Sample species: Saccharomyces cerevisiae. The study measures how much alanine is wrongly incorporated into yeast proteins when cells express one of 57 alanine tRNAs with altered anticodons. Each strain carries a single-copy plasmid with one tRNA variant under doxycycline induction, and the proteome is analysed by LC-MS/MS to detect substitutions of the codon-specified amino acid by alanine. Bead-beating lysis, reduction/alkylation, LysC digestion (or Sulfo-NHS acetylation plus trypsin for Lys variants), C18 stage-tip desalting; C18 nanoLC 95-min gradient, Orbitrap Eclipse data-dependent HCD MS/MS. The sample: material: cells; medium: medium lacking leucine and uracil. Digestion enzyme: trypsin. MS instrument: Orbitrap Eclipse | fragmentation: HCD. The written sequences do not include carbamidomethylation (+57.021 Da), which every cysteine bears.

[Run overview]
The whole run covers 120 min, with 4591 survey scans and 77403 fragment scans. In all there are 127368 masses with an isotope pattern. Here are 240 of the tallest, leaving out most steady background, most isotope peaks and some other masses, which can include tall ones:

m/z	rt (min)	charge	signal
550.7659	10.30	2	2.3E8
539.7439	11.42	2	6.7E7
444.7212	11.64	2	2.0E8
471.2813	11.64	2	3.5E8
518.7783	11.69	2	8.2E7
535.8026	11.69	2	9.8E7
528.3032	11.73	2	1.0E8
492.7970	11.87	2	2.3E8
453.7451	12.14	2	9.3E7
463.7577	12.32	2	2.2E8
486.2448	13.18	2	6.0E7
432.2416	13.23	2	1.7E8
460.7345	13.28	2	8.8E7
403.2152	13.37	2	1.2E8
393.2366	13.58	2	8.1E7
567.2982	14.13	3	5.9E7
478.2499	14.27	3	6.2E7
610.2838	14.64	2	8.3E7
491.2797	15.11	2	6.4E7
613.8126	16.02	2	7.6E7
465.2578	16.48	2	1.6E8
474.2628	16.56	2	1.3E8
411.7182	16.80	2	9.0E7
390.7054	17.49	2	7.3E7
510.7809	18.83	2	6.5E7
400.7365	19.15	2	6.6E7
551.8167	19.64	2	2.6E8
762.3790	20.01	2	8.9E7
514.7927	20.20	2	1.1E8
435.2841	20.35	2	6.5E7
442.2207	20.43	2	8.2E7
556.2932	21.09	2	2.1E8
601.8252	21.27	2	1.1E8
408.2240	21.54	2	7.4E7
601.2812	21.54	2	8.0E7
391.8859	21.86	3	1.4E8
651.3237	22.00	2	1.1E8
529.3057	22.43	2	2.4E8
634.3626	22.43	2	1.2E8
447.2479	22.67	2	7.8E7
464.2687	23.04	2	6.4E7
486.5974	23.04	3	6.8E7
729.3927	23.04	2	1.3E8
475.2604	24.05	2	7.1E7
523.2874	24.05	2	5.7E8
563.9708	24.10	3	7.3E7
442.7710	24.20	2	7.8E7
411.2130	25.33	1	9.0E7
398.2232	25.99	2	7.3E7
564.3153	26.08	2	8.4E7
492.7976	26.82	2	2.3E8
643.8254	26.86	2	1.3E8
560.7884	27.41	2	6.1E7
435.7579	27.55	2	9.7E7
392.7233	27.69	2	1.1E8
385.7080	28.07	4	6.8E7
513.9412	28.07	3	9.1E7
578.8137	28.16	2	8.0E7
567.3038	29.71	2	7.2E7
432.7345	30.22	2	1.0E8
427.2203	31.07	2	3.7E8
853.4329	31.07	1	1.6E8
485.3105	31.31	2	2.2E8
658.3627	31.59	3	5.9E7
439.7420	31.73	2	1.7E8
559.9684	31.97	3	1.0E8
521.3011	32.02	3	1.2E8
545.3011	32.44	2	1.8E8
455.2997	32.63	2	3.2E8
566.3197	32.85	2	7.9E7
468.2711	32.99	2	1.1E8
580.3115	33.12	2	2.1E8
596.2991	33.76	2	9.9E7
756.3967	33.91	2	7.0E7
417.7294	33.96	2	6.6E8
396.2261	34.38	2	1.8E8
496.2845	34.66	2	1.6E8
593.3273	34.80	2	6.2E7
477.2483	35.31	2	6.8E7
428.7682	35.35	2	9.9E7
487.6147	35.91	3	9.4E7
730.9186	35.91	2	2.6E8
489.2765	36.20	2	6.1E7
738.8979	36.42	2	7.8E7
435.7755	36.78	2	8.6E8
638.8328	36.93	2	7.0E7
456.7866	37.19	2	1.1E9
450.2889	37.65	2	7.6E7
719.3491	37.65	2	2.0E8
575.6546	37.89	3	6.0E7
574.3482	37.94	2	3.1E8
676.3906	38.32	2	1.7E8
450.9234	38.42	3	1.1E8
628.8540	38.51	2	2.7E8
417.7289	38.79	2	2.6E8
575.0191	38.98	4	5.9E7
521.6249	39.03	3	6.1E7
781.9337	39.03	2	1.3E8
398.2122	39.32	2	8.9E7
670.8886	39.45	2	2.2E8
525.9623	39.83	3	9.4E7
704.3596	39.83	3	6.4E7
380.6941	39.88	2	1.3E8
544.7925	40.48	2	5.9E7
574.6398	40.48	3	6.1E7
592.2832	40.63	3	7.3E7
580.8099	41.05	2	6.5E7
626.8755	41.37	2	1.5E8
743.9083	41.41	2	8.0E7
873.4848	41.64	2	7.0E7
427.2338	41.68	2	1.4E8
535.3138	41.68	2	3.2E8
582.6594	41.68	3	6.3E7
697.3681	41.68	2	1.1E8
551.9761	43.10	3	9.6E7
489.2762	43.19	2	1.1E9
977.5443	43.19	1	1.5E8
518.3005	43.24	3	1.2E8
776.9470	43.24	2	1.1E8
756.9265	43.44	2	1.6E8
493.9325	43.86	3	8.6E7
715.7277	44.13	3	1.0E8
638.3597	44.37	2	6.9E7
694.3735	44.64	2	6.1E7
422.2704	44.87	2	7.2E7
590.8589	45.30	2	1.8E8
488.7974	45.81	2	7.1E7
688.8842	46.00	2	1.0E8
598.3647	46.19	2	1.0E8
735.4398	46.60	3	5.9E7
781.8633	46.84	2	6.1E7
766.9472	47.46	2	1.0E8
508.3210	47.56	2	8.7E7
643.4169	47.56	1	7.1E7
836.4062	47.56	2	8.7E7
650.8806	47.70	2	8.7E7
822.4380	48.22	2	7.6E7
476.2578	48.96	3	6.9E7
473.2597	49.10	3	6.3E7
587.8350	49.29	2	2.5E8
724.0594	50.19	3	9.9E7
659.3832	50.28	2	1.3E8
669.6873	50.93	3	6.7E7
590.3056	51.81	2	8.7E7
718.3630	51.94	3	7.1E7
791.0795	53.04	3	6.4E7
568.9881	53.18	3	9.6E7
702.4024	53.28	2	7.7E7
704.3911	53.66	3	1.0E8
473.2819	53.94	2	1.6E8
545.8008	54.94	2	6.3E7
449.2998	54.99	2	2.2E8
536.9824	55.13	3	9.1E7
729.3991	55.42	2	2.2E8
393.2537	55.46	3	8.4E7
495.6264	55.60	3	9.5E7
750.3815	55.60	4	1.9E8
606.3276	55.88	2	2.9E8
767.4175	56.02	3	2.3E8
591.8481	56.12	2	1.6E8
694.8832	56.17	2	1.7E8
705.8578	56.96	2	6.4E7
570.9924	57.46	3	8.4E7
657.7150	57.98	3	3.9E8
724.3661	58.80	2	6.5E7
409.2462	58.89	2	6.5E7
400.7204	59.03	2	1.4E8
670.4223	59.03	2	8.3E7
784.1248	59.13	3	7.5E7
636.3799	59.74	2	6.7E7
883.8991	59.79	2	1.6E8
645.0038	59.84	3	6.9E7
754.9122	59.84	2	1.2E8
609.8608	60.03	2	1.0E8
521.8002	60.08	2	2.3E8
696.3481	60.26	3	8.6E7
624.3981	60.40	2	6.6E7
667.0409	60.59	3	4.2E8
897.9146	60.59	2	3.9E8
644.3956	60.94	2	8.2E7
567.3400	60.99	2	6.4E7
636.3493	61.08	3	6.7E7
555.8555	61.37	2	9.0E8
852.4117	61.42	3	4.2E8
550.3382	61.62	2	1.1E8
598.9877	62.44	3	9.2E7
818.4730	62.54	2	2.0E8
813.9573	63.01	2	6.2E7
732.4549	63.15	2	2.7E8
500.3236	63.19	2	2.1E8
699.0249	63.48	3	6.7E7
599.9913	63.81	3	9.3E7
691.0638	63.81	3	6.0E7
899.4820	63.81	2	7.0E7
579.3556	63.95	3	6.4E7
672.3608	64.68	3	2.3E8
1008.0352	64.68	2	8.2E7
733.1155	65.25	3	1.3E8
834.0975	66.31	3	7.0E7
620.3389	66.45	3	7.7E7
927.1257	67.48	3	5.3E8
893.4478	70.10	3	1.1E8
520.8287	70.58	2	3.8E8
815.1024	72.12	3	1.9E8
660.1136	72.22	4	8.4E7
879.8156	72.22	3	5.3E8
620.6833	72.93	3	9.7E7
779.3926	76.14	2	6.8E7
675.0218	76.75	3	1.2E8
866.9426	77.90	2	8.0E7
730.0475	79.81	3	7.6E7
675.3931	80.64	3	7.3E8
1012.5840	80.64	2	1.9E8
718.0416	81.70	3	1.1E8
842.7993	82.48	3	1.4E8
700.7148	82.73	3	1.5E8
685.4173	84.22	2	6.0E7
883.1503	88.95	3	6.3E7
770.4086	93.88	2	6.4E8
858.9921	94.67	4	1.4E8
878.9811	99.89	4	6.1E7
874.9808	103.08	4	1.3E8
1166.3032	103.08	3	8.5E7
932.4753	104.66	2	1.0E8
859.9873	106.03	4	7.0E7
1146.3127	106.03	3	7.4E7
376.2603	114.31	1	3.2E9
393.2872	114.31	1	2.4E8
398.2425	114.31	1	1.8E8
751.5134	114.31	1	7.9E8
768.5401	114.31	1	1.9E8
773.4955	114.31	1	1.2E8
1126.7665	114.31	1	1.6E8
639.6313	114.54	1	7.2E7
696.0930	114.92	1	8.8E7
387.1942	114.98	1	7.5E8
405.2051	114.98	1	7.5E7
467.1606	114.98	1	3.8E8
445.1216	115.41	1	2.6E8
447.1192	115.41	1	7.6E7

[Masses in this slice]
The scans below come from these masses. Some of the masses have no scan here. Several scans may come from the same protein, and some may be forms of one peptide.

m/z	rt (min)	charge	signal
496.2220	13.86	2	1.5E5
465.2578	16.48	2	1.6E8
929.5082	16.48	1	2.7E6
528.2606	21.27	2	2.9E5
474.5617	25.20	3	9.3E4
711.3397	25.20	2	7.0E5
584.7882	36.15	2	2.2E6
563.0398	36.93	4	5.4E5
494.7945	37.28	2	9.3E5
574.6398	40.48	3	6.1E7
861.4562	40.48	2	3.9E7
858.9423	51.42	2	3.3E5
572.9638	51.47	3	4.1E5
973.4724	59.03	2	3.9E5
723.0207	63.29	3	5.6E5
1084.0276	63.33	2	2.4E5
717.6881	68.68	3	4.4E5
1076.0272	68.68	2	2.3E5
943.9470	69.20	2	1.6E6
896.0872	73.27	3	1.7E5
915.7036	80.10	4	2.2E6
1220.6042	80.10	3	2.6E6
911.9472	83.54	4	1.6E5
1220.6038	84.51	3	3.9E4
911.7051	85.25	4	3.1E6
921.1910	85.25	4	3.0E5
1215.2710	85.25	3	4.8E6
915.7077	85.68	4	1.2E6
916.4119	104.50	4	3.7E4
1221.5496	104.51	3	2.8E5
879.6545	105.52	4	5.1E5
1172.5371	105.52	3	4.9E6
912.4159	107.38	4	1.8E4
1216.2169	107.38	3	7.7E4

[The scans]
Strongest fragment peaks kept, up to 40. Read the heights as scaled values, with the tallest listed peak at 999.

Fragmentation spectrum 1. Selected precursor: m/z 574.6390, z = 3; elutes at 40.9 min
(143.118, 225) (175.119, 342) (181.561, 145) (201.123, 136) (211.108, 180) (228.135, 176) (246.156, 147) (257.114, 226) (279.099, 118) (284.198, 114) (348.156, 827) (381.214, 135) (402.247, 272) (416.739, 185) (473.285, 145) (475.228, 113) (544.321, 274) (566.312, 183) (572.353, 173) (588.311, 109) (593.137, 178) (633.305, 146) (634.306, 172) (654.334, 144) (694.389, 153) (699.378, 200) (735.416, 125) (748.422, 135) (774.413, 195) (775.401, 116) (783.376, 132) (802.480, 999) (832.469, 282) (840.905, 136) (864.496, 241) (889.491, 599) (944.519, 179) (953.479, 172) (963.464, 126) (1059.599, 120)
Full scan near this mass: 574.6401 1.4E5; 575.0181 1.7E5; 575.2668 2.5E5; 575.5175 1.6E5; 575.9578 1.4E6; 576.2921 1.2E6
Labelled peaks:
y8	889.491
y1	175.119
y7	832.469
y4	402.247
imm(K(ac))	143.118
y7^2+	416.739
b2-NH3	211.108
b2	228.135
y5	572.353
y6	735.416
y9	1059.599
Potential peptides:
  VQYNSAK[Acetyl]GPYK[Acetyl]GGLR, strong, 90%

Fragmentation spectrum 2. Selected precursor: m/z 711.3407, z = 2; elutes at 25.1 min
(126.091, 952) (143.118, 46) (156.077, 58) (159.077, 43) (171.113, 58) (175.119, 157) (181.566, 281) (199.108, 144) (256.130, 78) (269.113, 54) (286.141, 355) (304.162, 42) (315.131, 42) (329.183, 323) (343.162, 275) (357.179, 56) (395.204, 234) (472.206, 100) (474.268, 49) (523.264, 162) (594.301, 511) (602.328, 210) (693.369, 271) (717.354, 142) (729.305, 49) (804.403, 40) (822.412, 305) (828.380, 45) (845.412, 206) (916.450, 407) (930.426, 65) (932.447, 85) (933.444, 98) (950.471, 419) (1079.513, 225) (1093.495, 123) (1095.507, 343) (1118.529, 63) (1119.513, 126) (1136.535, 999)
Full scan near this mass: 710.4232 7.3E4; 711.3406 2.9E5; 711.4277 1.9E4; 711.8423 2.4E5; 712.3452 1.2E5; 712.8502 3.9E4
Labelled peaks:
y10	1136.535
imm(K(ac)-NH3)	126.091
y5	594.301
y8	950.471
b2	286.141
y7	822.412
b3	343.162
y6	693.369
y3	395.204
y9	1079.513
y4	523.264
y1	175.119
y10-NH3	1119.513
b4	472.206
y8-NH3	933.444
y10-H2O	1118.529
int VA	171.113
int K[Acetyl]GE	357.179
b2-NH3	269.113
b6	729.305
imm(K(ac))	143.118
b7	828.380
int GEQ	315.131
y7-H2O	804.403
Potential peptides:
  DK[Acetyl]GEQEVAQGYR, very strong, 99%

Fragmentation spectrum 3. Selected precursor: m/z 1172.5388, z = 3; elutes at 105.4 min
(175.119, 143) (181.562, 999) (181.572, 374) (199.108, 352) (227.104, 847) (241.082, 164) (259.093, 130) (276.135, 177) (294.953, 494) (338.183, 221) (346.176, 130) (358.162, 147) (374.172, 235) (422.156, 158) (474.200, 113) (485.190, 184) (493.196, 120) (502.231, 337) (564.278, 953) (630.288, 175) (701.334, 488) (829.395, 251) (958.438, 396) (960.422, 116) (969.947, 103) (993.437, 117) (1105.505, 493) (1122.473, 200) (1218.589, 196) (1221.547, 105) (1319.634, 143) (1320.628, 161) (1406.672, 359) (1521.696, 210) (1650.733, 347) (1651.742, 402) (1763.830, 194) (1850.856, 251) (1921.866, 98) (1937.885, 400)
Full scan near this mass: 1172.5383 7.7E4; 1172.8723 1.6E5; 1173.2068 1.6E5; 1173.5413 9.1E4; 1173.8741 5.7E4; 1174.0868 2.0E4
Labelled peaks:
y4	564.278
int EP	227.104
y8	1105.505
y5	701.334
y13 13C	1651.742
y16	1937.885
y7	958.438
y11	1406.672
int EP-CO	199.108
y13	1650.733
int PEFQ	502.231
y6	829.395
y15	1850.856
int PEF	374.172
y2	338.183
y12	1521.696
b9	1122.473
y9	1218.589
y14	1763.830
b4	485.190
int FQ	276.135
int PEFQQ	630.288
b2-H2O	241.082
y10 13C	1320.628
int YEE	422.156
int EEV	358.162
y10	1319.634
y1	175.119
b2	259.093
int AYEE	493.196
Potential peptides:
  [Acetyl]-SEPEFQQAYEEVVSSLEDSTLFEQHPEYR, very strong, 99%

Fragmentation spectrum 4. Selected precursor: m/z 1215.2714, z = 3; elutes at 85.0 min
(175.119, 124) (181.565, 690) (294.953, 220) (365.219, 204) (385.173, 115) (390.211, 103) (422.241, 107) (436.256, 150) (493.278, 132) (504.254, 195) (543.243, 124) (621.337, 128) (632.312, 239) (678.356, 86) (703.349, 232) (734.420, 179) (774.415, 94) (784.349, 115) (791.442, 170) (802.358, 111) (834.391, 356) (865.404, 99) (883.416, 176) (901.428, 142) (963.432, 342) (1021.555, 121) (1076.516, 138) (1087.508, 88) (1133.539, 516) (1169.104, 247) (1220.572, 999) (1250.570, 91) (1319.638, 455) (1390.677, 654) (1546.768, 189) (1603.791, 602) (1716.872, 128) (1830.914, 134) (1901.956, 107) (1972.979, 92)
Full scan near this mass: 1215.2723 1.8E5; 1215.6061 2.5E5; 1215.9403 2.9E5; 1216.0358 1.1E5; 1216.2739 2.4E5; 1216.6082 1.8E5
Labelled peaks:
y11	1220.572
y13	1390.677
y16	1603.791
y10	1133.539
y12	1319.638
y7	834.391
y8	963.432
y23^2+	1169.104
y5	632.312
y6	703.349
int PPK[Acetyl]	365.219
y4	504.254
y15	1546.768
b10-H2O	883.416
int PPK[Acetyl]A	436.256
b10	901.428
y9	1076.516
y18	1830.914
y17	1716.872
int PPK[Acetyl]AAN	621.337
y1	175.119
b9-H2O	784.349
int PSEA	385.173
b9	802.358
y19	1901.956
int GPPK[Acetyl]	422.241
y3	390.211
y20	1972.979
b12	1250.570
b11	1087.508
Potential peptides:
  STATGPSEAVWYGPPK[Acetyl]AANLGGVAVSGLEMAQNSQR, very strong, 99%

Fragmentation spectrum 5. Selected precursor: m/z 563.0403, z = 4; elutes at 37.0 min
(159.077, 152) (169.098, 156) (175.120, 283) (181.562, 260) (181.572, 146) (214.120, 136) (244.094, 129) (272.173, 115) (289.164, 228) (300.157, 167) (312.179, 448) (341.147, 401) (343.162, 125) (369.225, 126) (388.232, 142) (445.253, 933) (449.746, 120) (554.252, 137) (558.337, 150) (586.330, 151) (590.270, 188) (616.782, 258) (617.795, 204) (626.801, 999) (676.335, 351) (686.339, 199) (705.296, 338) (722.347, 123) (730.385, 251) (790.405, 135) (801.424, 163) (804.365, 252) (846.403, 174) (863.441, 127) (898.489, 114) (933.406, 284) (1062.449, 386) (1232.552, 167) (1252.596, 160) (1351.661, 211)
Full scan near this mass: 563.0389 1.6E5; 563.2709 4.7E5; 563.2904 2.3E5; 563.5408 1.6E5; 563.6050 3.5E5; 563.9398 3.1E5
Labelled peaks:
b11^2+	626.801
y5	445.253
int PAGD	341.147
b12^2+	676.335
y1	175.120
y8	730.385
y3	289.164
b12	1351.661
b11-H2O^2+	617.795
b16^2+	846.403
y9	801.424
b11	1252.596
int PA	169.098
y6	558.337
y4	388.232
int GVG	214.120
int QD	244.094
int GDIG	343.162
y10^2+	449.746
Potential peptides:
  ELSRHIGQDTDVPAGDIGVGGR, strong, 90%

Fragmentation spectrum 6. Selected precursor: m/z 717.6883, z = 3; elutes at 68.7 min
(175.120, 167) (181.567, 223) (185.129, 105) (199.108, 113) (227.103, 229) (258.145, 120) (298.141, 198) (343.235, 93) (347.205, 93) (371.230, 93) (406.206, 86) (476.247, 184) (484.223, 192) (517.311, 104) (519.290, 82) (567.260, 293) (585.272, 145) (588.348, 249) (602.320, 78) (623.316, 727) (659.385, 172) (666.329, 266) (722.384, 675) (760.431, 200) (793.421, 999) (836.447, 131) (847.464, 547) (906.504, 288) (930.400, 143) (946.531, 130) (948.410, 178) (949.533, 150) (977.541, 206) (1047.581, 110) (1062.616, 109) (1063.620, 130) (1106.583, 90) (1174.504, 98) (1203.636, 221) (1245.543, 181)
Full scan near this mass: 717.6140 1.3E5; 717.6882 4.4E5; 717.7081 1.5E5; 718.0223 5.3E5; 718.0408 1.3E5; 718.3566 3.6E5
Labelled peaks:
y7	793.421
y5	623.316
y6	722.384
y8	906.504
int PE	227.103
y11	1203.636
y9	977.541
int PEA	298.141
y4	476.247
b13	1245.543
b10	948.410
y1	175.120
b10-H2O	930.400
int TP	199.108
b2	185.129
b12	1174.504
y3	347.205
y10	1106.583
y11^2+	602.320
Potential peptides:
  IAEGSNMGSTPEAIAVFETAR, very strong, 99%

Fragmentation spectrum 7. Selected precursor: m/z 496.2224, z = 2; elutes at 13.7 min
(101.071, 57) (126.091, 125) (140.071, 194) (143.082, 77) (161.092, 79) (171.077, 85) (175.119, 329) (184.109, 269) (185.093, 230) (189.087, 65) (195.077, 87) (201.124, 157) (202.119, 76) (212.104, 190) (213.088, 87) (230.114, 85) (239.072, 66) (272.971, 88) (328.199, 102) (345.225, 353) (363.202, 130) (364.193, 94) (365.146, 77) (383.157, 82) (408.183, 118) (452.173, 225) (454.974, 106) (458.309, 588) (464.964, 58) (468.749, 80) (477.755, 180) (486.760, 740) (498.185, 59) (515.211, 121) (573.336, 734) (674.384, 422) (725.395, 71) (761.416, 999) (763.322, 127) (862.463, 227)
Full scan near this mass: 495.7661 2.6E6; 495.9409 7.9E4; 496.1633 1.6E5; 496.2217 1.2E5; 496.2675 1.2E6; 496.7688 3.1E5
Labelled peaks:
y1	175.119
a2	201.124
y7	763.322
Potential peptides:
  DLGTDDEAR, strong, 90%

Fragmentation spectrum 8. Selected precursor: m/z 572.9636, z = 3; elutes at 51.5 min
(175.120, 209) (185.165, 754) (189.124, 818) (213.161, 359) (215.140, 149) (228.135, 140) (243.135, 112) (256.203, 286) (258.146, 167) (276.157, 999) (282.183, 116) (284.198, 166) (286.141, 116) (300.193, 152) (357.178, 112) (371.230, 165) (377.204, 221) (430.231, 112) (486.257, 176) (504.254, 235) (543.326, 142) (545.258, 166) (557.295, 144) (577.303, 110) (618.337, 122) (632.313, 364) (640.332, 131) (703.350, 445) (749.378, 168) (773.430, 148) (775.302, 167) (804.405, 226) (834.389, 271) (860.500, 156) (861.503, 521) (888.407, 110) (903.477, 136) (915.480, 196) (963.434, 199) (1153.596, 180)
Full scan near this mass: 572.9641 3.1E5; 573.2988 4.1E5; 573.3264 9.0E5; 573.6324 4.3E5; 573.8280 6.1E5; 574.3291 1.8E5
Relative to scan 4, this peptide measures about 1926.92 Da lighter. Recurring here: scan 4's y1, y4, y5, y6, y7 and y8.
Labelled peaks:
y6	703.350
y5	632.313
y7	834.389
y4	504.254
y1	175.120
y8	963.434
b3	228.135
Potential peptides:
  LGGVAVSGLEMAQNSQR, strong, 90%

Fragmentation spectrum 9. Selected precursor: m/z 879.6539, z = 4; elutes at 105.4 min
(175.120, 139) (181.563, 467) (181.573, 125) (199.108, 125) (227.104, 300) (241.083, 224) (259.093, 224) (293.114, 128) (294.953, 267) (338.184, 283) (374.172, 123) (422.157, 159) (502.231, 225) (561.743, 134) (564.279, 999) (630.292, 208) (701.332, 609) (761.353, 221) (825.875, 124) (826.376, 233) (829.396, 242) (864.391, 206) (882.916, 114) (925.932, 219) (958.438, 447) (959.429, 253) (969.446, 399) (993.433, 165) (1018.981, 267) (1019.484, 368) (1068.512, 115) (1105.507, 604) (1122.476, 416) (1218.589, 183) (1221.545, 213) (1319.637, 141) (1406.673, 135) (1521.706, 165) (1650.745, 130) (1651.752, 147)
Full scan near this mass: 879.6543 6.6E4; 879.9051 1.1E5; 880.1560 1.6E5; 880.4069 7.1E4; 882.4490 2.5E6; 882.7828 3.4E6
Same neutral mass as scan 3, in a different charge state and at about the same time. The peaks in common include that scan's y6, y7, y8, y9, y10, y11, y12 and y13.
Labelled peaks:
y4	564.279
y5	701.332
y8	1105.507
y7	958.438
b9	1122.476
y16^2+	969.446
y17^2+ 13C	1019.484
int EP	227.104
y2	338.184
y17^2+	1018.981
y6	829.396
y13^2+ 13C	826.376
int PEFQ	502.231
b2	259.093
b2-H2O	241.083
y12^2+	761.353
y15^2+	925.932
int PEFQQ	630.292
y9	1218.589
y12	1521.706
int YEE	422.157
y13 13C	1651.752
y10	1319.637
y1	175.120
y11	1406.673
y13	1650.745
int YE	293.114
int EP-CO	199.108
y13^2+	825.875
int PEF	374.172
y18^2+	1068.512
Potential peptides:
  [Acetyl]-SEPEFQQAYEEVVSSLEDSTLFEQHPEYR, very strong, 99%

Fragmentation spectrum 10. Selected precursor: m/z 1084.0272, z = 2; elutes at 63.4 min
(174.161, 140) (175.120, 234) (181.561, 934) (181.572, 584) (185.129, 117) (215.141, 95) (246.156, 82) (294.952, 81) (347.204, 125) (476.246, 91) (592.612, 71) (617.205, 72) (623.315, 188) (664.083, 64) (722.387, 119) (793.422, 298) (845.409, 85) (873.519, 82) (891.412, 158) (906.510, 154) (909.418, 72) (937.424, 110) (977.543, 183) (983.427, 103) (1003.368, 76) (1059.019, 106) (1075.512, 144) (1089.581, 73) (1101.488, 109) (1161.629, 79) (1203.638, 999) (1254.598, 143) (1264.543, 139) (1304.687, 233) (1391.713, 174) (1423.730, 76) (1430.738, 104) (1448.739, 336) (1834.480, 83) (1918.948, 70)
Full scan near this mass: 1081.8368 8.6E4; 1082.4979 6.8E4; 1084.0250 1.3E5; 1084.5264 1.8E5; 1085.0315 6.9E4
Relative to scan 6, the neutral mass is about 16.00 Da heavier. Shared peaks include that scan's y3, y4, y5, y6, y7, y8, y9 and y11.
Labelled peaks:
y11	1203.638
y14	1448.739
y7	793.422
y1	175.120
y12	1304.687
y5	623.315
y9	977.543
y13	1391.713
y8	906.510
precursor-NH3^2+	1075.512
y3	347.204
y6	722.387
b2	185.129
y14-H2O	1430.738
y4	476.246
y2	246.156
Potential peptides:
  IAEGSNM[Oxidation]GSTPEAIAVFETAR, very strong, 99%

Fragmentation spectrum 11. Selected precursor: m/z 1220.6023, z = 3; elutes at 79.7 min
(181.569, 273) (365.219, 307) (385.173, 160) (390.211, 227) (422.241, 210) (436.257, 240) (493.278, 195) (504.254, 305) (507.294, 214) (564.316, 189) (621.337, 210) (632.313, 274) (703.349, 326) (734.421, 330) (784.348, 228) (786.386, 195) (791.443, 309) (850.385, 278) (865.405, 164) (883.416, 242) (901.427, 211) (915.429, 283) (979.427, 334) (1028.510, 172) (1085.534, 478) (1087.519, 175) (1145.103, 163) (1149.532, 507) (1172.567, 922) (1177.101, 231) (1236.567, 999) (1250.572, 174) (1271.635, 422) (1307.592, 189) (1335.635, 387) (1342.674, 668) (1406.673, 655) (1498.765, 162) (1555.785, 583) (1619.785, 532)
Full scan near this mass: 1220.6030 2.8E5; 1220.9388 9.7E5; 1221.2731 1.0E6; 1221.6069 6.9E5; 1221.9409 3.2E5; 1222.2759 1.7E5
Against scan 4, the neutral mass is about 15.99 Da heavier. Recurring here: that scan's b10, b12, y3, y4, y5 and y6. Shifted by that mass: scan 4's y7 to 850.385, y8 to 979.427, y10 to 1149.532, y11 to 1236.567, y12 to 1335.635.
Labelled peaks:
y11	1236.567
y11-CH4SO	1172.567
y13-CH4SO	1342.674
y13	1406.673
y16-CH4SO	1555.785
y16	1619.785
y10	1149.532
y10-CH4SO	1085.534
y12-CH4SO	1271.635
y12	1335.635
y8	979.427
y6	703.349
int PPK[Acetyl]	365.219
y4	504.254
y8-CH4SO	915.429
y7	850.385
y5	632.313
b10-H2O	883.416
int PPK[Acetyl]A	436.257
y23^2+	1177.101
b9-H2O	784.348
y3	390.211
int PPK[Acetyl]AA	507.294
b10	901.427
int GPPK[Acetyl]	422.241
int PPK[Acetyl]AAN	621.337
y7-CH4SO	786.386
b13	1307.592
b12	1250.572
y9-CH4SO	1028.510
y23-CH4SO^2+	1145.103
y15-CH4SO	1498.765
int PSEA	385.173
Potential peptides:
  STATGPSEAVWYGPPK[Acetyl]AANLGGVAVSGLEM[Oxidation]AQNSQR, strong, 90%

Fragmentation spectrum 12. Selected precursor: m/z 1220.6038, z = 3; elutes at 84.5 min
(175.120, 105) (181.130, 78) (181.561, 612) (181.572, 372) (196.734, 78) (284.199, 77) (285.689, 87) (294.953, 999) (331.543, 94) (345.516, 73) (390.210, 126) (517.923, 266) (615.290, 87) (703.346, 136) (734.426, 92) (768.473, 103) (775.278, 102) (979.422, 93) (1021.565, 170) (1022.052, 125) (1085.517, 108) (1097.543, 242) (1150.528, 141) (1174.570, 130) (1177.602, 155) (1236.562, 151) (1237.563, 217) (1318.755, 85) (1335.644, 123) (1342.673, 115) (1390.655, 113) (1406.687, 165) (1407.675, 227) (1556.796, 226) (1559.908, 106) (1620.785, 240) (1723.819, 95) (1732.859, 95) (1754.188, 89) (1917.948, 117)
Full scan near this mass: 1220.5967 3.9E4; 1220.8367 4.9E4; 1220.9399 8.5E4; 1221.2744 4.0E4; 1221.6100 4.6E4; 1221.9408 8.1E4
Same precursor as scan 11, but 5 min later. The peaks in common include scan 11's y3, y6, y8, y11, y12 and y13.
Labelled peaks:
y11 13C	1237.563
y13	1406.687
y11	1236.562
y6	703.346
y3	390.210
y12	1335.644
y19	1917.948
y13-CH4SO	1342.673
y1	175.120
y17	1732.859
y8	979.422
y5-NH3	615.290
Potential peptides:
  STATGPSEAVWYGPPK[Acetyl]AANLGGVAVSGLEM[Oxidation]AQNSQR, moderate, 80%
  [Acetyl]-STATGPSEAVWYGPPKAANLGGVAVSGLEM[Oxidation]AQNSQR, very weak, 10%

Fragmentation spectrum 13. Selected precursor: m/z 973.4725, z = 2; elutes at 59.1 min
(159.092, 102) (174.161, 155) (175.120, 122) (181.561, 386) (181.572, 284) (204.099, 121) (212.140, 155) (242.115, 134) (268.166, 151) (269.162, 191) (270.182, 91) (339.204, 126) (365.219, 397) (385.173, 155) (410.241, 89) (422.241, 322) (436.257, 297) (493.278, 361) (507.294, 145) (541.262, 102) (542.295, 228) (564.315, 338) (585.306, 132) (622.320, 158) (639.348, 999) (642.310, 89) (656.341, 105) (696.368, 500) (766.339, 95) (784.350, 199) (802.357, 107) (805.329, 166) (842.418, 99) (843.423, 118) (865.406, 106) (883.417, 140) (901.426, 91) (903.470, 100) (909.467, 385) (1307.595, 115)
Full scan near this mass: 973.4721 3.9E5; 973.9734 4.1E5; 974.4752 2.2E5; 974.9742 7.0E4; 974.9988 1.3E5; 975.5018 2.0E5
Compared with scan 4, the neutral mass is about 1697.86 Da lighter. Recurring here: that scan's b9 and b10. Moved by the same mass: that scan's y19 to 204.099 (y2 here).
Labelled peaks:
y6	639.348
y7	696.368
int PPK[Acetyl]	365.219
int GPPK[Acetyl]	422.241
int PPK[Acetyl]A	436.257
y5	542.295
b9-H2O	784.350
y6-NH3	622.320
int PSEA	385.173
int PPK[Acetyl]AA	507.294
b10-H2O	883.417
b3-H2O	242.115
int PK[Acetyl]A	339.204
y2	204.099
b13	1307.595
b9	802.357
imm(W)	159.092
b10	901.426
int PK[Acetyl]AA	410.241
Potential peptides:
  STATGPSEAVWYGPPK[Acetyl]AAN, strong, 90%

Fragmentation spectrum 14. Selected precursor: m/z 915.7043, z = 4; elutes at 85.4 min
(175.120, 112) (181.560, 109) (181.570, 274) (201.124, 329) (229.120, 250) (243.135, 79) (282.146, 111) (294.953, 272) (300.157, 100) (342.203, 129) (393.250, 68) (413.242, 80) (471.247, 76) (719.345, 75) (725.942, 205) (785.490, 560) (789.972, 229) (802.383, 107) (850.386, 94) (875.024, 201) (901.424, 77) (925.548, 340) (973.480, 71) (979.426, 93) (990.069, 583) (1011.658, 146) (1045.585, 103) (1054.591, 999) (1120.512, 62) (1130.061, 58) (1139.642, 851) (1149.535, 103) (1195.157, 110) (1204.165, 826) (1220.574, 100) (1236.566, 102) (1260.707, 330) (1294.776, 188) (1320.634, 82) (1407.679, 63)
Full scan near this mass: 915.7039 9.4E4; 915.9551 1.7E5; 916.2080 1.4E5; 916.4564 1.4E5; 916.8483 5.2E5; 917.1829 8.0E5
Same neutral mass as scan 11, in a different charge state, but 6 min later. The peaks in common include that scan's b10, y7, y8, y10 and y11.
Labelled peaks:
y1	175.120
y10	1149.535
y11	1236.566
y7	850.386
y8	979.426
b10	901.424
Potential peptides:
  STATGPSEAVWYGPPK[Acetyl]AANLGGVAVSGLEM[Oxidation]AQNSQR, weak, 50%
  [Acetyl]-STATGPSEAVWYGPPKAANLGGVAVSGLEM[Oxidation]AQNSQR, very weak, 10%

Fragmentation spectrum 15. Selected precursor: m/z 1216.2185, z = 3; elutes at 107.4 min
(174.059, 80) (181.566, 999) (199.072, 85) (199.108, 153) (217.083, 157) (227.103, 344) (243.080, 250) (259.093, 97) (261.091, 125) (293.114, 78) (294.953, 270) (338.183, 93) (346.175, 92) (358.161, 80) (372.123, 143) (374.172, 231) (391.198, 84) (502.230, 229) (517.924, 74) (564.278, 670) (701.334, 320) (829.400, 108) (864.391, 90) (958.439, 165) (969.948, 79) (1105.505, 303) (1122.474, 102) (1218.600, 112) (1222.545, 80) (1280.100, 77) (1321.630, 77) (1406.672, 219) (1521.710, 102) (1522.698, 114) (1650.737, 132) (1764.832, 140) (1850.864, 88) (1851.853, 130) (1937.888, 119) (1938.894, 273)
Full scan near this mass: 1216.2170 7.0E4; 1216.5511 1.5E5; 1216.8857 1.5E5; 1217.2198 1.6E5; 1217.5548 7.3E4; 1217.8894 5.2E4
Compared with scan 3, this peptide measures about 131.04 Da heavier. Shared peaks include that scan's y7, y8, y9, y11, y12, y13, y15 and y16.
Labelled peaks:
y4	564.278
int EP	227.103
y5	701.334
y8	1105.505
y16 13C	1938.894
b2-H2O	243.080
int PEF	374.172
int PEFQ	502.230
y11	1406.672
y7	958.439
int SE	217.083
int EP-CO	199.108
b3-H2O	372.123
y13	1650.737
y15 13C	1851.853
b2	261.091
y16	1937.888
y9	1218.600
y6	829.400
y12	1521.710
int EE	259.093
y2	338.183
y15	1850.864
int SE-H2O	199.072
int EEV	358.161
b1	174.059
int YE	293.114
Potential peptides:
  [Acetyl]-MSEPEFQQAYEEVVSSLEDSTLFEQHPEYR, strong, 90%

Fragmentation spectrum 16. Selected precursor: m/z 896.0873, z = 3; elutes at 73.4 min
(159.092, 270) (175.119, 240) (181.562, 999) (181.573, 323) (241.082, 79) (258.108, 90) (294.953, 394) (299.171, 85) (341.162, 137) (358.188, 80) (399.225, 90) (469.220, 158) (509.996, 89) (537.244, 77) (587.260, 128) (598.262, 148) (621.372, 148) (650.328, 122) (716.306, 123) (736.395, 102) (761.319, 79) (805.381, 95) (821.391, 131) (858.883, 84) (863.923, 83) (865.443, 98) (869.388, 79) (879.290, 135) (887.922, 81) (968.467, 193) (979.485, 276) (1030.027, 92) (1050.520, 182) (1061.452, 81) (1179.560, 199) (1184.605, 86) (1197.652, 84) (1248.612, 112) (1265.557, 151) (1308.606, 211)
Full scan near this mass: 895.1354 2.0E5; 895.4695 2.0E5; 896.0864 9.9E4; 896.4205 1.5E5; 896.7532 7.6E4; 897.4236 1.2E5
Labelled peaks:
y7	979.485
imm(W)	159.092
y1	175.119
y10	1308.606
y9	1179.560
y8	1050.520
b11	1265.557
y4	621.372
b8	821.391
b6	650.328
y5	736.395
y6	865.443
int DLIG	399.225
b5	537.244
Potential peptides:
  GHNDLIGNWEEIEEANEDYK[Acetyl]LR, very strong, 99%

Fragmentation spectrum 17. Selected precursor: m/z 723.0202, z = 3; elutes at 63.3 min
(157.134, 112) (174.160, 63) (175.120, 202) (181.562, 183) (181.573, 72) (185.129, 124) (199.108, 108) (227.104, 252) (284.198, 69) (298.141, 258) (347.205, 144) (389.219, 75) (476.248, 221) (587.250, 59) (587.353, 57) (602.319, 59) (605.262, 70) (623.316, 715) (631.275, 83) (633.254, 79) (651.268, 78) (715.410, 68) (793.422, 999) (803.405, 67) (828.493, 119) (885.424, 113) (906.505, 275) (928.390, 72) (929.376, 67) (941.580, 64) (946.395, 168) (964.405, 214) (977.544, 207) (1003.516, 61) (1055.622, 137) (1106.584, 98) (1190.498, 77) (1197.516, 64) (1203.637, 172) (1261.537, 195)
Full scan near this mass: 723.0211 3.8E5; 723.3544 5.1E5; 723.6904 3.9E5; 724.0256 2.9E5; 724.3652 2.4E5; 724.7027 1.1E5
Same neutral mass as scan 10, in a different charge state and at about the same time. The peaks in common include that scan's y1, y3, y4, y5, y7, y8, y9 and y11.
Labelled peaks:
y7	793.422
y5	623.316
y8	906.505
int PEA	298.141
int PE	227.104
y4	476.248
b10	964.405
y9	977.544
y1	175.120
b13	1261.537
y11	1203.637
b10-H2O	946.395
y3	347.205
b2	185.129
a2	157.134
int TP	199.108
y10	1106.584
b12	1190.498
int IAV	284.198
y11^2+	602.319
Potential peptides:
  IAEGSNM[Oxidation]GSTPEAIAVFETAR, very strong, 98%

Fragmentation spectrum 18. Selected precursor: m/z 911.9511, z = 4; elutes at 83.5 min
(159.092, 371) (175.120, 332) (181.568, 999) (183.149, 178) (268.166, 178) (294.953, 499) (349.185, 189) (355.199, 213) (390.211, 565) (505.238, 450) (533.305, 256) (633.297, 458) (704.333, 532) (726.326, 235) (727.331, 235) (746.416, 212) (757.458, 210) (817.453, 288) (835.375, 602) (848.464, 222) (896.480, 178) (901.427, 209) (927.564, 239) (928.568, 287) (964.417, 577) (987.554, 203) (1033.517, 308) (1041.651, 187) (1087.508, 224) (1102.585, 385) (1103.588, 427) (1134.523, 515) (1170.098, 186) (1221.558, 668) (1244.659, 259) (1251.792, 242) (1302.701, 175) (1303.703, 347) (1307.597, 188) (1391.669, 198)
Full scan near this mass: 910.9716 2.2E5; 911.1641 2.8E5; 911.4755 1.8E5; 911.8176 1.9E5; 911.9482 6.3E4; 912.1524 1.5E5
Labelled peaks: -
Potential peptides: unassigned

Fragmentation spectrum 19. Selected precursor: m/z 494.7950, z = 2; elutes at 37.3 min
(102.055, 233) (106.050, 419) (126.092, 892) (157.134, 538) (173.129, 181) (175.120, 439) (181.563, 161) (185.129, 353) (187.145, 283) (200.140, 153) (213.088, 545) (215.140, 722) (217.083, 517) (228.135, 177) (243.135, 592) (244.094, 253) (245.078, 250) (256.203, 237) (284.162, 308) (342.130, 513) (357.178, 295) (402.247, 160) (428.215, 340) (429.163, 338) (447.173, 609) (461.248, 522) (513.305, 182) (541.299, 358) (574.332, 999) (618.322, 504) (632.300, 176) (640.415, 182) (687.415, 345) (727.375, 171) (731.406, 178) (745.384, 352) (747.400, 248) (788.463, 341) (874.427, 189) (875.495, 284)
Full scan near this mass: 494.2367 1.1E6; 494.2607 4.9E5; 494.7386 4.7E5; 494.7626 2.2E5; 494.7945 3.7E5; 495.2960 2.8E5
Labelled peaks:
y5	574.332
y4	461.248
y1	175.120
y6	687.415
y7	788.463
b3-H2O	284.162
y8	875.495
a2	173.129
Potential peptides:
  LSTILTANR, very strong, 99%

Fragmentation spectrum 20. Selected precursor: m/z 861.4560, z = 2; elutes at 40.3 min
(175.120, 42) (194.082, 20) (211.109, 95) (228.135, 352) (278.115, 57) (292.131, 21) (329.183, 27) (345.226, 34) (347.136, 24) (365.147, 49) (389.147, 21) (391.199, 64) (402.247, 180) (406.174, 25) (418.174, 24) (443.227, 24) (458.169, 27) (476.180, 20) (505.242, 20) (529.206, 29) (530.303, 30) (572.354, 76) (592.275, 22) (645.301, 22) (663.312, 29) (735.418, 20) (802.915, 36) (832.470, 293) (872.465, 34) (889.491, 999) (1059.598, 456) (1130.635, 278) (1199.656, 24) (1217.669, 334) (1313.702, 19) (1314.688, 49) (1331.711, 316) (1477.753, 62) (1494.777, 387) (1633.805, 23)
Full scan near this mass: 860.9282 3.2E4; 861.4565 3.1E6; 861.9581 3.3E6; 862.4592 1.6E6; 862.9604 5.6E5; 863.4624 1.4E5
The same neutral mass as scan 1, in a different charge state. Recurring here: scan 1's b2, y1, y4, y5, y6, y7, y8 and y9.
Labelled peaks:
y8	889.491
y9	1059.598
y13	1494.777
b2	228.135
y11	1217.669
y12	1331.711
y7	832.470
y10	1130.635
y4	402.247
b2-NH3	211.109
y5	572.354
b3	391.199
y13-NH3	1477.753
int YN	278.115
int YNS	365.147
y12-NH3	1314.688
y1	175.120
y14-H2O^2+	802.915
y3	345.226
y8-NH3	872.465
y9^2+	530.303
b6	663.312
int SAK[Acetyl]	329.183
int QYN	406.174
int NSAK[Acetyl]	443.227
int YNS-H2O	347.136
y11-H2O	1199.656
b5	592.275
b6-H2O	645.301
int QY	292.131
b4	505.242
y6	735.418
y12-H2O	1313.702
Potential peptides:
  VQYNSAK[Acetyl]GPYK[Acetyl]GGLR, strong, 90%

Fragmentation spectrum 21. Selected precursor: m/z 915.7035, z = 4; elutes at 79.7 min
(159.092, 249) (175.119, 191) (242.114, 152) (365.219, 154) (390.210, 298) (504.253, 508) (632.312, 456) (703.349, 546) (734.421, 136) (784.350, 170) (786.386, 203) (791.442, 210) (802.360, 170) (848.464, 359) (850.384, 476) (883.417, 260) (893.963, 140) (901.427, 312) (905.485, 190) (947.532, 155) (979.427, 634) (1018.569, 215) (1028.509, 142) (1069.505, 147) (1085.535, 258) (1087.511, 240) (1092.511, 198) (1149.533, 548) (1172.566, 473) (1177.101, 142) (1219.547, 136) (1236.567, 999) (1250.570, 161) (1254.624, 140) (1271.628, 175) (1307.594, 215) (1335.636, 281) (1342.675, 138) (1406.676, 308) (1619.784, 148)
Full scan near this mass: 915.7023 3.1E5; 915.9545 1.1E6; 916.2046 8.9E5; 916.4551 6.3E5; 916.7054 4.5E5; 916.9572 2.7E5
The same neutral mass as scan 11, at another charge and at about the same time. Shared peaks include that scan's y7, y8, y10, y11, y12, y13, y16 and y23^2+.
Labelled peaks:
y11	1236.567
y8	979.427
y10	1149.533
y6	703.349
y4	504.253
y7	850.384
y11-CH4SO	1172.566
y5	632.312
b10	901.427
y13	1406.676
y3	390.210
y12	1335.636
b10-H2O	883.417
y10-CH4SO	1085.535
imm(W)	159.092
b11	1087.511
b13	1307.594
y7-CH4SO	786.386
y9	1092.511
y1	175.119
y12-CH4SO	1271.628
b9-H2O	784.350
b9	802.360
b12	1250.570
int PPK[Acetyl]	365.219
b3-H2O	242.114
y16	1619.784
b11-H2O	1069.505
y9-CH4SO	1028.509
y23^2+	1177.101
y13-CH4SO	1342.675
y11-NH3	1219.547
Potential peptides:
  STATGPSEAVWYGPPK[Acetyl]AANLGGVAVSGLEM[Oxidation]AQNSQR, very strong, 99%

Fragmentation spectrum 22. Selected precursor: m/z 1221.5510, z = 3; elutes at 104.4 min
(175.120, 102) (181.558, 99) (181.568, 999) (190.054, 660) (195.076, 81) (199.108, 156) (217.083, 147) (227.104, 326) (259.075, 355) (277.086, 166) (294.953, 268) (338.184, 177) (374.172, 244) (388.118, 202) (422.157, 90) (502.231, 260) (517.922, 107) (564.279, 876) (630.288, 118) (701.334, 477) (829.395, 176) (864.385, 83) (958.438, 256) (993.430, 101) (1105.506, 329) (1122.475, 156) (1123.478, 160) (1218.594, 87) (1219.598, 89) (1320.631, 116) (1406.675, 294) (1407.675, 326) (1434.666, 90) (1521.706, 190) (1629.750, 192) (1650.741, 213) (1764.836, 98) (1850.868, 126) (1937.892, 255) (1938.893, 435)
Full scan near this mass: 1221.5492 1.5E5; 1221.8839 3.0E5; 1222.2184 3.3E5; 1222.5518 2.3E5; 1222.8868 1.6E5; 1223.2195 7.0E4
Relative to scan 15, the neutral mass is about 16.00 Da heavier. Recurring here: scan 15's y7, y8, y9, y11, y12, y13, y15 and y16. Shifted by that mass: scan 15's b1 to 190.054, b2 to 277.086.
Labelled peaks:
y4	564.279
b1	190.054
y5	701.334
y16 13C	1938.893
b2-H2O	259.075
y8	1105.506
y11 13C	1407.675
int EP	227.104
y11	1406.675
int PEFQ	502.231
y7	958.438
y16	1937.892
int PEF	374.172
y13	1650.741
b3-H2O	388.118
y12	1521.706
y2	338.184
y6	829.395
b2	277.086
int EP-CO	199.108
int SE	217.083
y15	1850.868
int PEFQQ	630.288
y1	175.120
int YEE	422.157
y9 13C	1219.598
y9	1218.594
Potential peptides:
  [Acetyl]-M[Oxidation]SEPEFQQAYEEVVSSLEDSTLFEQHPEYR, very strong, 99%

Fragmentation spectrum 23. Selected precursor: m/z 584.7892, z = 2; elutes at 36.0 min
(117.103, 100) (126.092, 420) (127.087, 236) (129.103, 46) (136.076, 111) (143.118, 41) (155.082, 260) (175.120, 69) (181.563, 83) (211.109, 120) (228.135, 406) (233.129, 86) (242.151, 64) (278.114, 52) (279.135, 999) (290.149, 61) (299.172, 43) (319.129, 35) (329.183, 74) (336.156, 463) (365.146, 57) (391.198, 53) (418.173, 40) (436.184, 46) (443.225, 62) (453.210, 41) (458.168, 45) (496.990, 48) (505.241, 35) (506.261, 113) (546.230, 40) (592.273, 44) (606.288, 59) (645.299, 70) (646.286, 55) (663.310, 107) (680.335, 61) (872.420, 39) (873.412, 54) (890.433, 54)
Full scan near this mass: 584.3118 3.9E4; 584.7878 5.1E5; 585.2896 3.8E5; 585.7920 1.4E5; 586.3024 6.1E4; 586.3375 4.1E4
Compared with scan 1, the neutral mass is about 553.33 Da lighter. The peaks in common include that scan's b2. Shifted by that mass: scan 1's y7 to 279.135 (y2 here), y8 to 336.156 (y3 here), y9 to 506.261 (y4 here).
Labelled peaks:
y2	279.135
y3	336.156
imm(K(ac)-NH3)	126.092
b2	228.135
int GP	155.082
int GP-CO	127.087
b2-NH3	211.109
y4	506.261
imm(Y)	136.076
b6	663.310
int SAK[Acetyl]	329.183
b6-H2O	645.299
int AK[Acetyl]	242.151
int NSAK[Acetyl]	443.225
int YNS	365.146
b6-NH3	646.286
b8	890.433
b8-NH3	873.412
b3	391.198
int YN	278.114
int YNSA	436.184
b5	592.273
int AK[Acetyl]G	299.172
imm(K(ac))	143.118
b8-H2O	872.420
b4	505.241
Potential peptides:
  VQYNSAK[Acetyl]GPY, very strong, 99%

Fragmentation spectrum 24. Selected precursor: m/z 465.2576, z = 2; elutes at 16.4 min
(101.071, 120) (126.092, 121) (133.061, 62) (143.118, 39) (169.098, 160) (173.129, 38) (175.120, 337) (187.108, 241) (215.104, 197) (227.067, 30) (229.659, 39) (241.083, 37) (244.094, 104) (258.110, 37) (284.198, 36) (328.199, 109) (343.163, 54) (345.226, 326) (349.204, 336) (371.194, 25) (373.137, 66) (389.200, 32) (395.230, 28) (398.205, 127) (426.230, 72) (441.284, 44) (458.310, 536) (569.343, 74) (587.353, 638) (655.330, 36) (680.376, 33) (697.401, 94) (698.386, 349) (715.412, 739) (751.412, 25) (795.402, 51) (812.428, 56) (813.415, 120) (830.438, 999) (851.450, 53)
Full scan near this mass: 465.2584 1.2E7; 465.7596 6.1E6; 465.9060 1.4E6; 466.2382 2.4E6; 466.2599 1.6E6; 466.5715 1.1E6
Labelled peaks:
y6	830.438
y5	715.412
y4	587.353
y3	458.310
y5-NH3	698.386
y1	175.120
y5-H2O^2+	349.204
y2	345.226
a2	187.108
b2	215.104
imm(K(ac)-NH3)	126.092
imm(Q)	101.071
y6-NH3	813.415
y2-NH3	328.199
int DQ	244.094
y5-H2O	697.401
y4-H2O	569.343
int DQE	373.137
y6-H2O	812.428
b3	343.163
y3-NH3	441.284
imm(K(ac))	143.118
int QE	258.110
int LK[Acetyl]	284.198
int QEL	371.194
Potential peptides:
  VDQELK[Acetyl]R, very strong, 99%

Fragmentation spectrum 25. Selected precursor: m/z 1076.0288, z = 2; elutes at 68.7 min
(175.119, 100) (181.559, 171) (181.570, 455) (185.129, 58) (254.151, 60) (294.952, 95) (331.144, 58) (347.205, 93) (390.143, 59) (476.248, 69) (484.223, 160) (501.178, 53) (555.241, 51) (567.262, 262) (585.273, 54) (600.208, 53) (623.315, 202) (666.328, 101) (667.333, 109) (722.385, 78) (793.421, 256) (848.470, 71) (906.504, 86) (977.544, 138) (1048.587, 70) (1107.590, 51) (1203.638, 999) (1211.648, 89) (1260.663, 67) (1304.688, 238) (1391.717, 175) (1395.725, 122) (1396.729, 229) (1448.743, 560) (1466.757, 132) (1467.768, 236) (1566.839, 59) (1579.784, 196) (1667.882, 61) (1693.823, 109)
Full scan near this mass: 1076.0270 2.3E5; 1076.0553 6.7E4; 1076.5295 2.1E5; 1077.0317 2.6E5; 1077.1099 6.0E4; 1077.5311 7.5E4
Same neutral mass as scan 6, in a different charge state and at about the same time. Shared peaks include scan 6's y3, y4, y5, y6, y7, y8, y9 and y11.
Labelled peaks:
y11	1203.638
y14	1448.743
y7	793.421
y12	1304.688
y5	623.315
y15	1579.784
y13	1391.717
y9	977.544
y16	1693.823
y1	175.119
y3	347.205
y8	906.504
y6	722.385
y4	476.248
int GSNM	390.143
b2	185.129
b6-NH3	555.241
Potential peptides:
  IAEGSNMGSTPEAIAVFETAR, very strong, 99%

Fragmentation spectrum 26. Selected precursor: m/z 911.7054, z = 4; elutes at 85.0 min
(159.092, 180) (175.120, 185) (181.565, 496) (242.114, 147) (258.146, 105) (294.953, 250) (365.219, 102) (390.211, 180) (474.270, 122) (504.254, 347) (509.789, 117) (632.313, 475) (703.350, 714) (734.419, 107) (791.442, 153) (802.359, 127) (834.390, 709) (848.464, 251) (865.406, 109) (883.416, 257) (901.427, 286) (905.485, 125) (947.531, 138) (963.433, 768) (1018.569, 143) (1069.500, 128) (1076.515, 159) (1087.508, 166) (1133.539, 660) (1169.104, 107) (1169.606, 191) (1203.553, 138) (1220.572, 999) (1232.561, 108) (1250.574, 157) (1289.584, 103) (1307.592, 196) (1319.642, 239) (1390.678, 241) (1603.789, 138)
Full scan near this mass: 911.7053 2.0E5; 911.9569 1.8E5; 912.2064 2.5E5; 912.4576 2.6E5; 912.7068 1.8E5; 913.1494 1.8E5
The same neutral mass as scan 4, in a different charge state and at about the same time. The peaks in common include that scan's y8, y9, y10, y11, y12, y13, y16 and y23^2+.
Labelled peaks:
y11	1220.572
y8	963.433
y6	703.350
y7	834.390
y10	1133.539
y5	632.313
y4	504.254
b10	901.427
b10-H2O	883.416
y13	1390.678
y12	1319.642
b13	1307.592
y23^2+ 13C	1169.606
y1	175.120
y3	390.211
imm(W)	159.092
b11	1087.508
y9	1076.515
b12	1250.574
b3-H2O	242.114
y11-NH3	1203.553
y16	1603.789
b11-H2O	1069.500
b9	802.359
b12-H2O	1232.561
y23^2+	1169.104
int AVS	258.146
b13-H2O	1289.584
int PPK[Acetyl]	365.219
Potential peptides:
  STATGPSEAVWYGPPK[Acetyl]AANLGGVAVSGLEMAQNSQR, very strong, 99%

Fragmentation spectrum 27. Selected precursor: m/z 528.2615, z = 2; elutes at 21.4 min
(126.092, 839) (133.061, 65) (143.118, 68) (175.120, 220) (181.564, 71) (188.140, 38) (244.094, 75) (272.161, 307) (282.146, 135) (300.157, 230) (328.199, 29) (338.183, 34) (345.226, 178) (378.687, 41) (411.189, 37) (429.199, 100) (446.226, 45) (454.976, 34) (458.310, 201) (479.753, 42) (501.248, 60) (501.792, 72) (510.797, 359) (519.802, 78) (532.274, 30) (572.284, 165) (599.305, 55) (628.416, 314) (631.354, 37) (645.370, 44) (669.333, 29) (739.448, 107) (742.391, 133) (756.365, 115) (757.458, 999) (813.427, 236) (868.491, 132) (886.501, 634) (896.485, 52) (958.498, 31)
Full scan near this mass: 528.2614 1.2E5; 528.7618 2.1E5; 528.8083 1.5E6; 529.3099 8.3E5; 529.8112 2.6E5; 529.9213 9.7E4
Labelled peaks:
a3	272.161
b3	300.157
y1	175.120
b3-H2O	282.146
y6	756.365
y6^2+	378.687
y4	532.274
y5	669.333
Potential peptides:
  DAISHDLER, very strong, 98%

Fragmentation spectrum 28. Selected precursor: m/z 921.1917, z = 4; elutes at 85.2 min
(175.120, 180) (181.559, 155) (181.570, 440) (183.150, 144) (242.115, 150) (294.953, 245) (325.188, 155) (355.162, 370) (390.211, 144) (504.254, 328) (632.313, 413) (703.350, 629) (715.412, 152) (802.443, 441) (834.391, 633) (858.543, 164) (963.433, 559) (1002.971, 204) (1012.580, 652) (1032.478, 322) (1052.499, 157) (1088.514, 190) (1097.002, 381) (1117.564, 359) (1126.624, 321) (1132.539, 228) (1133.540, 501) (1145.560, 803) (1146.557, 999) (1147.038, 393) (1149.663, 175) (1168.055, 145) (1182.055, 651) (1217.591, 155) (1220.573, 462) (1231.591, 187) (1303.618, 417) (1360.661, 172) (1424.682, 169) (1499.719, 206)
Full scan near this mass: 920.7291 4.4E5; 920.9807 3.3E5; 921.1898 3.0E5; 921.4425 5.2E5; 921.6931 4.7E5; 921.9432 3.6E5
Labelled peaks:
b24^2+	1182.055
y7	834.391
y6	703.350
y8	963.433
y10	1133.540
y11	1220.573
b27^2+	1303.618
y5	632.313
b22^2+	1097.002
y4	504.254
b25^2+	1231.591
y1	175.120
b29^2+	1424.682
b3-H2O	242.115
y3	390.211
Potential peptides:
  STATGPSEAVWY[Phospho]GPPKAANLGGVAVSGLEMAQNSQR, very weak, 35%
  STATGPS[Phospho]EAVWYGPPKAANLGGVAVSGLEMAQNSQR, very weak, 20%
  ST[Phospho]ATGPSEAVWYGPPKAANLGGVAVSGLEMAQNSQR, very weak, 10%
  S[Phospho]TATGPSEAVWYGPPKAANLGGVAVSGLEMAQNSQR, very weak, 10%

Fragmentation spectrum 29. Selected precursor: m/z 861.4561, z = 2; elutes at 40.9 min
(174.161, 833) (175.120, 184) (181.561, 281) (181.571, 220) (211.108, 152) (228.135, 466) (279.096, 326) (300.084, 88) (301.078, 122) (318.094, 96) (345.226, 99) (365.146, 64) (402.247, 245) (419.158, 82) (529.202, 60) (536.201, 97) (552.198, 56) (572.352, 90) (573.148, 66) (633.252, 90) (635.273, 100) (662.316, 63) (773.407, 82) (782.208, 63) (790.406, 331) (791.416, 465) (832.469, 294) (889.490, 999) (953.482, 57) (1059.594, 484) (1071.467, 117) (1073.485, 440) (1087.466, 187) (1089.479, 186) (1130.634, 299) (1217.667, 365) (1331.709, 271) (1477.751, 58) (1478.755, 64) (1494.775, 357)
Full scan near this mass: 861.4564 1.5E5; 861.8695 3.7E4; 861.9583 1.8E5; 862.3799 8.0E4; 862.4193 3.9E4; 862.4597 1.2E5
The same precursor as scan 20. Shared peaks include scan 20's y5, y7, y8, y9, y10, y11, y12 and y13.
Labelled peaks:
y8	889.490
y9	1059.594
b2	228.135
y11	1217.667
y13	1494.775
y10	1130.634
y7	832.469
y12	1331.709
y4	402.247
y1	175.120
b2-NH3	211.108
y3	345.226
y5	572.352
y13-NH3 13C	1478.755
int YNS	365.146
y13-NH3	1477.751
Potential peptides:
  VQYNSAK[Acetyl]GPYK[Acetyl]GGLR, strong, 90%

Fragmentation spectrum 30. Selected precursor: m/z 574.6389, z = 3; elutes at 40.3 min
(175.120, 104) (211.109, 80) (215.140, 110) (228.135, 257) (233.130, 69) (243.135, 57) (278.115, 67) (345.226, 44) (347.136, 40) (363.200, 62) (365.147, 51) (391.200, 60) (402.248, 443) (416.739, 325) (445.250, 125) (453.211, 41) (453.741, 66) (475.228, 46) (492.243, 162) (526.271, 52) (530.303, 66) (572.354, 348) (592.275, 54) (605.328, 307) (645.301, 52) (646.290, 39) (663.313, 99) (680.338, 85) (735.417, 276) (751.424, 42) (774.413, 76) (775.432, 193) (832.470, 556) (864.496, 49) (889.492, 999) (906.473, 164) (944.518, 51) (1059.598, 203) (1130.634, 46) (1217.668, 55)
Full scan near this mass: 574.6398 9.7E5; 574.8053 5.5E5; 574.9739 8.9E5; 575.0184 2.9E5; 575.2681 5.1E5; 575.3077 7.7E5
The same precursor as scan 1. Shared peaks include that scan's y1, y4, y5, y6, y7, y7^2+, y8 and y9.
Labelled peaks:
y8	889.492
y7	832.470
y4	402.248
y5	572.354
y7^2+	416.739
y6	735.417
b2	228.135
y9	1059.598
y8^2+	445.250
y1	175.120
b6	663.313
b12-H2O^2+	680.338
b2-NH3	211.109
int YN	278.115
y9^2+	530.303
a3	363.200
b3	391.200
y11	1217.668
b5	592.275
b6-H2O	645.301
int YNS	365.147
y10	1130.634
y3	345.226
int YNS-H2O	347.136
b6-NH3	646.290
Potential peptides:
  VQYNSAK[Acetyl]GPYK[Acetyl]GGLR, strong, 90%

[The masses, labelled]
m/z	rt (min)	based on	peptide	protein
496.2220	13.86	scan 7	DLGTDDEAR	YFR016C
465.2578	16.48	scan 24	VDQELK[Acetyl]R	GDH1
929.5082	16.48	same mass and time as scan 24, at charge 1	VDQELK[Acetyl]R	GDH1
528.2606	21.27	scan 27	DAISHDLER	YFR016C
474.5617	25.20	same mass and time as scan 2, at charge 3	DK[Acetyl]GEQEVAQGYR	GDH1
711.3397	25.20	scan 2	DK[Acetyl]GEQEVAQGYR	GDH1
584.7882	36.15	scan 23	VQYNSAK[Acetyl]GPY	GDH1
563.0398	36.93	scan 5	ELSRHIGQDTDVPAGDIGVGGR	GDH1
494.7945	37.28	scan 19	LSTILTANR	YFR016C
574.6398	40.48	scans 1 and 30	VQYNSAK[Acetyl]GPYK[Acetyl]GGLR	GDH1
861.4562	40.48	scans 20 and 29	VQYNSAK[Acetyl]GPYK[Acetyl]GGLR	GDH1
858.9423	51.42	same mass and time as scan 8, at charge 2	LGGVAVSGLEMAQNSQR	GDH1
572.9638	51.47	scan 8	LGGVAVSGLEMAQNSQR	GDH1
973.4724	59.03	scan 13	STATGPSEAVWYGPPK[Acetyl]AAN	GDH1
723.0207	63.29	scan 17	IAEGSNM[Oxidation]GSTPEAIAVFETAR	GDH1
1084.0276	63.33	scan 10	IAEGSNM[Oxidation]GSTPEAIAVFETAR	GDH1
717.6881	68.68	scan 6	IAEGSNMGSTPEAIAVFETAR	GDH1
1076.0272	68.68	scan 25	IAEGSNMGSTPEAIAVFETAR	GDH1
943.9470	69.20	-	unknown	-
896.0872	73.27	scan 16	GHNDLIGNWEEIEEANEDYK[Acetyl]LR	YFR016C
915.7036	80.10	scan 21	STATGPSEAVWYGPPK[Acetyl]AANLGGVAVSGLEM[Oxidation]AQNSQR	GDH1
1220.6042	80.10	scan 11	STATGPSEAVWYGPPK[Acetyl]AANLGGVAVSGLEM[Oxidation]AQNSQR	GDH1
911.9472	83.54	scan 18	unknown	-
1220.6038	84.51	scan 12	STATGPSEAVWYGPPK[Acetyl]AANLGGVAVSGLEM[Oxidation]AQNSQR (site uncertain)	GDH1
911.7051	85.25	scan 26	STATGPSEAVWYGPPK[Acetyl]AANLGGVAVSGLEMAQNSQR	GDH1
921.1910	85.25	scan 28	STATGPSEAVWY[Phospho]GPPKAANLGGVAVSGLEMAQNSQR (only a guess)	GDH1, if the peptide is right
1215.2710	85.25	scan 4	STATGPSEAVWYGPPK[Acetyl]AANLGGVAVSGLEMAQNSQR	GDH1
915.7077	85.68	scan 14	STATGPSEAVWYGPPK[Acetyl]AANLGGVAVSGLEM[Oxidation]AQNSQR (uncertain)	GDH1, if the peptide is right
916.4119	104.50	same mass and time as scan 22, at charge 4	[Acetyl]-M[Oxidation]SEPEFQQAYEEVVSSLEDSTLFEQHPEYR	GDH1
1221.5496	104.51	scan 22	[Acetyl]-M[Oxidation]SEPEFQQAYEEVVSSLEDSTLFEQHPEYR	GDH1
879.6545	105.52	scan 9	[Acetyl]-SEPEFQQAYEEVVSSLEDSTLFEQHPEYR	GDH1
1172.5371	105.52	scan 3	[Acetyl]-SEPEFQQAYEEVVSSLEDSTLFEQHPEYR	GDH1
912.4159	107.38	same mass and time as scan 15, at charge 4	[Acetyl]-MSEPEFQQAYEEVVSSLEDSTLFEQHPEYR	GDH1
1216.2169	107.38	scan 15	[Acetyl]-MSEPEFQQAYEEVVSSLEDSTLFEQHPEYR	GDH1

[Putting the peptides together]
- Scans 1, 2, 3, 4, 5, 6, 8, 9, 10, 11, 12, 13, 15, 17, 20, 21, 22, 23, 24, 25, 26, 29 and 30: 11 peptides of NADP-specific glutamate dehydrogenase 1 (GDH1, P07262). These scans cover residues 1-30, 52-78, 135-156, 335-391 and 399-405 of its 454 residues. Scans 14 and 28 may belong here too.
- Scans 7, 16, 19 and 27: 4 peptides of Uncharacterized protein YFR016C (YFR016C, P43597). These scans cover residues 113-121, 1164-1172, 1179-1187 and 1205-1226 of its 1233 residues.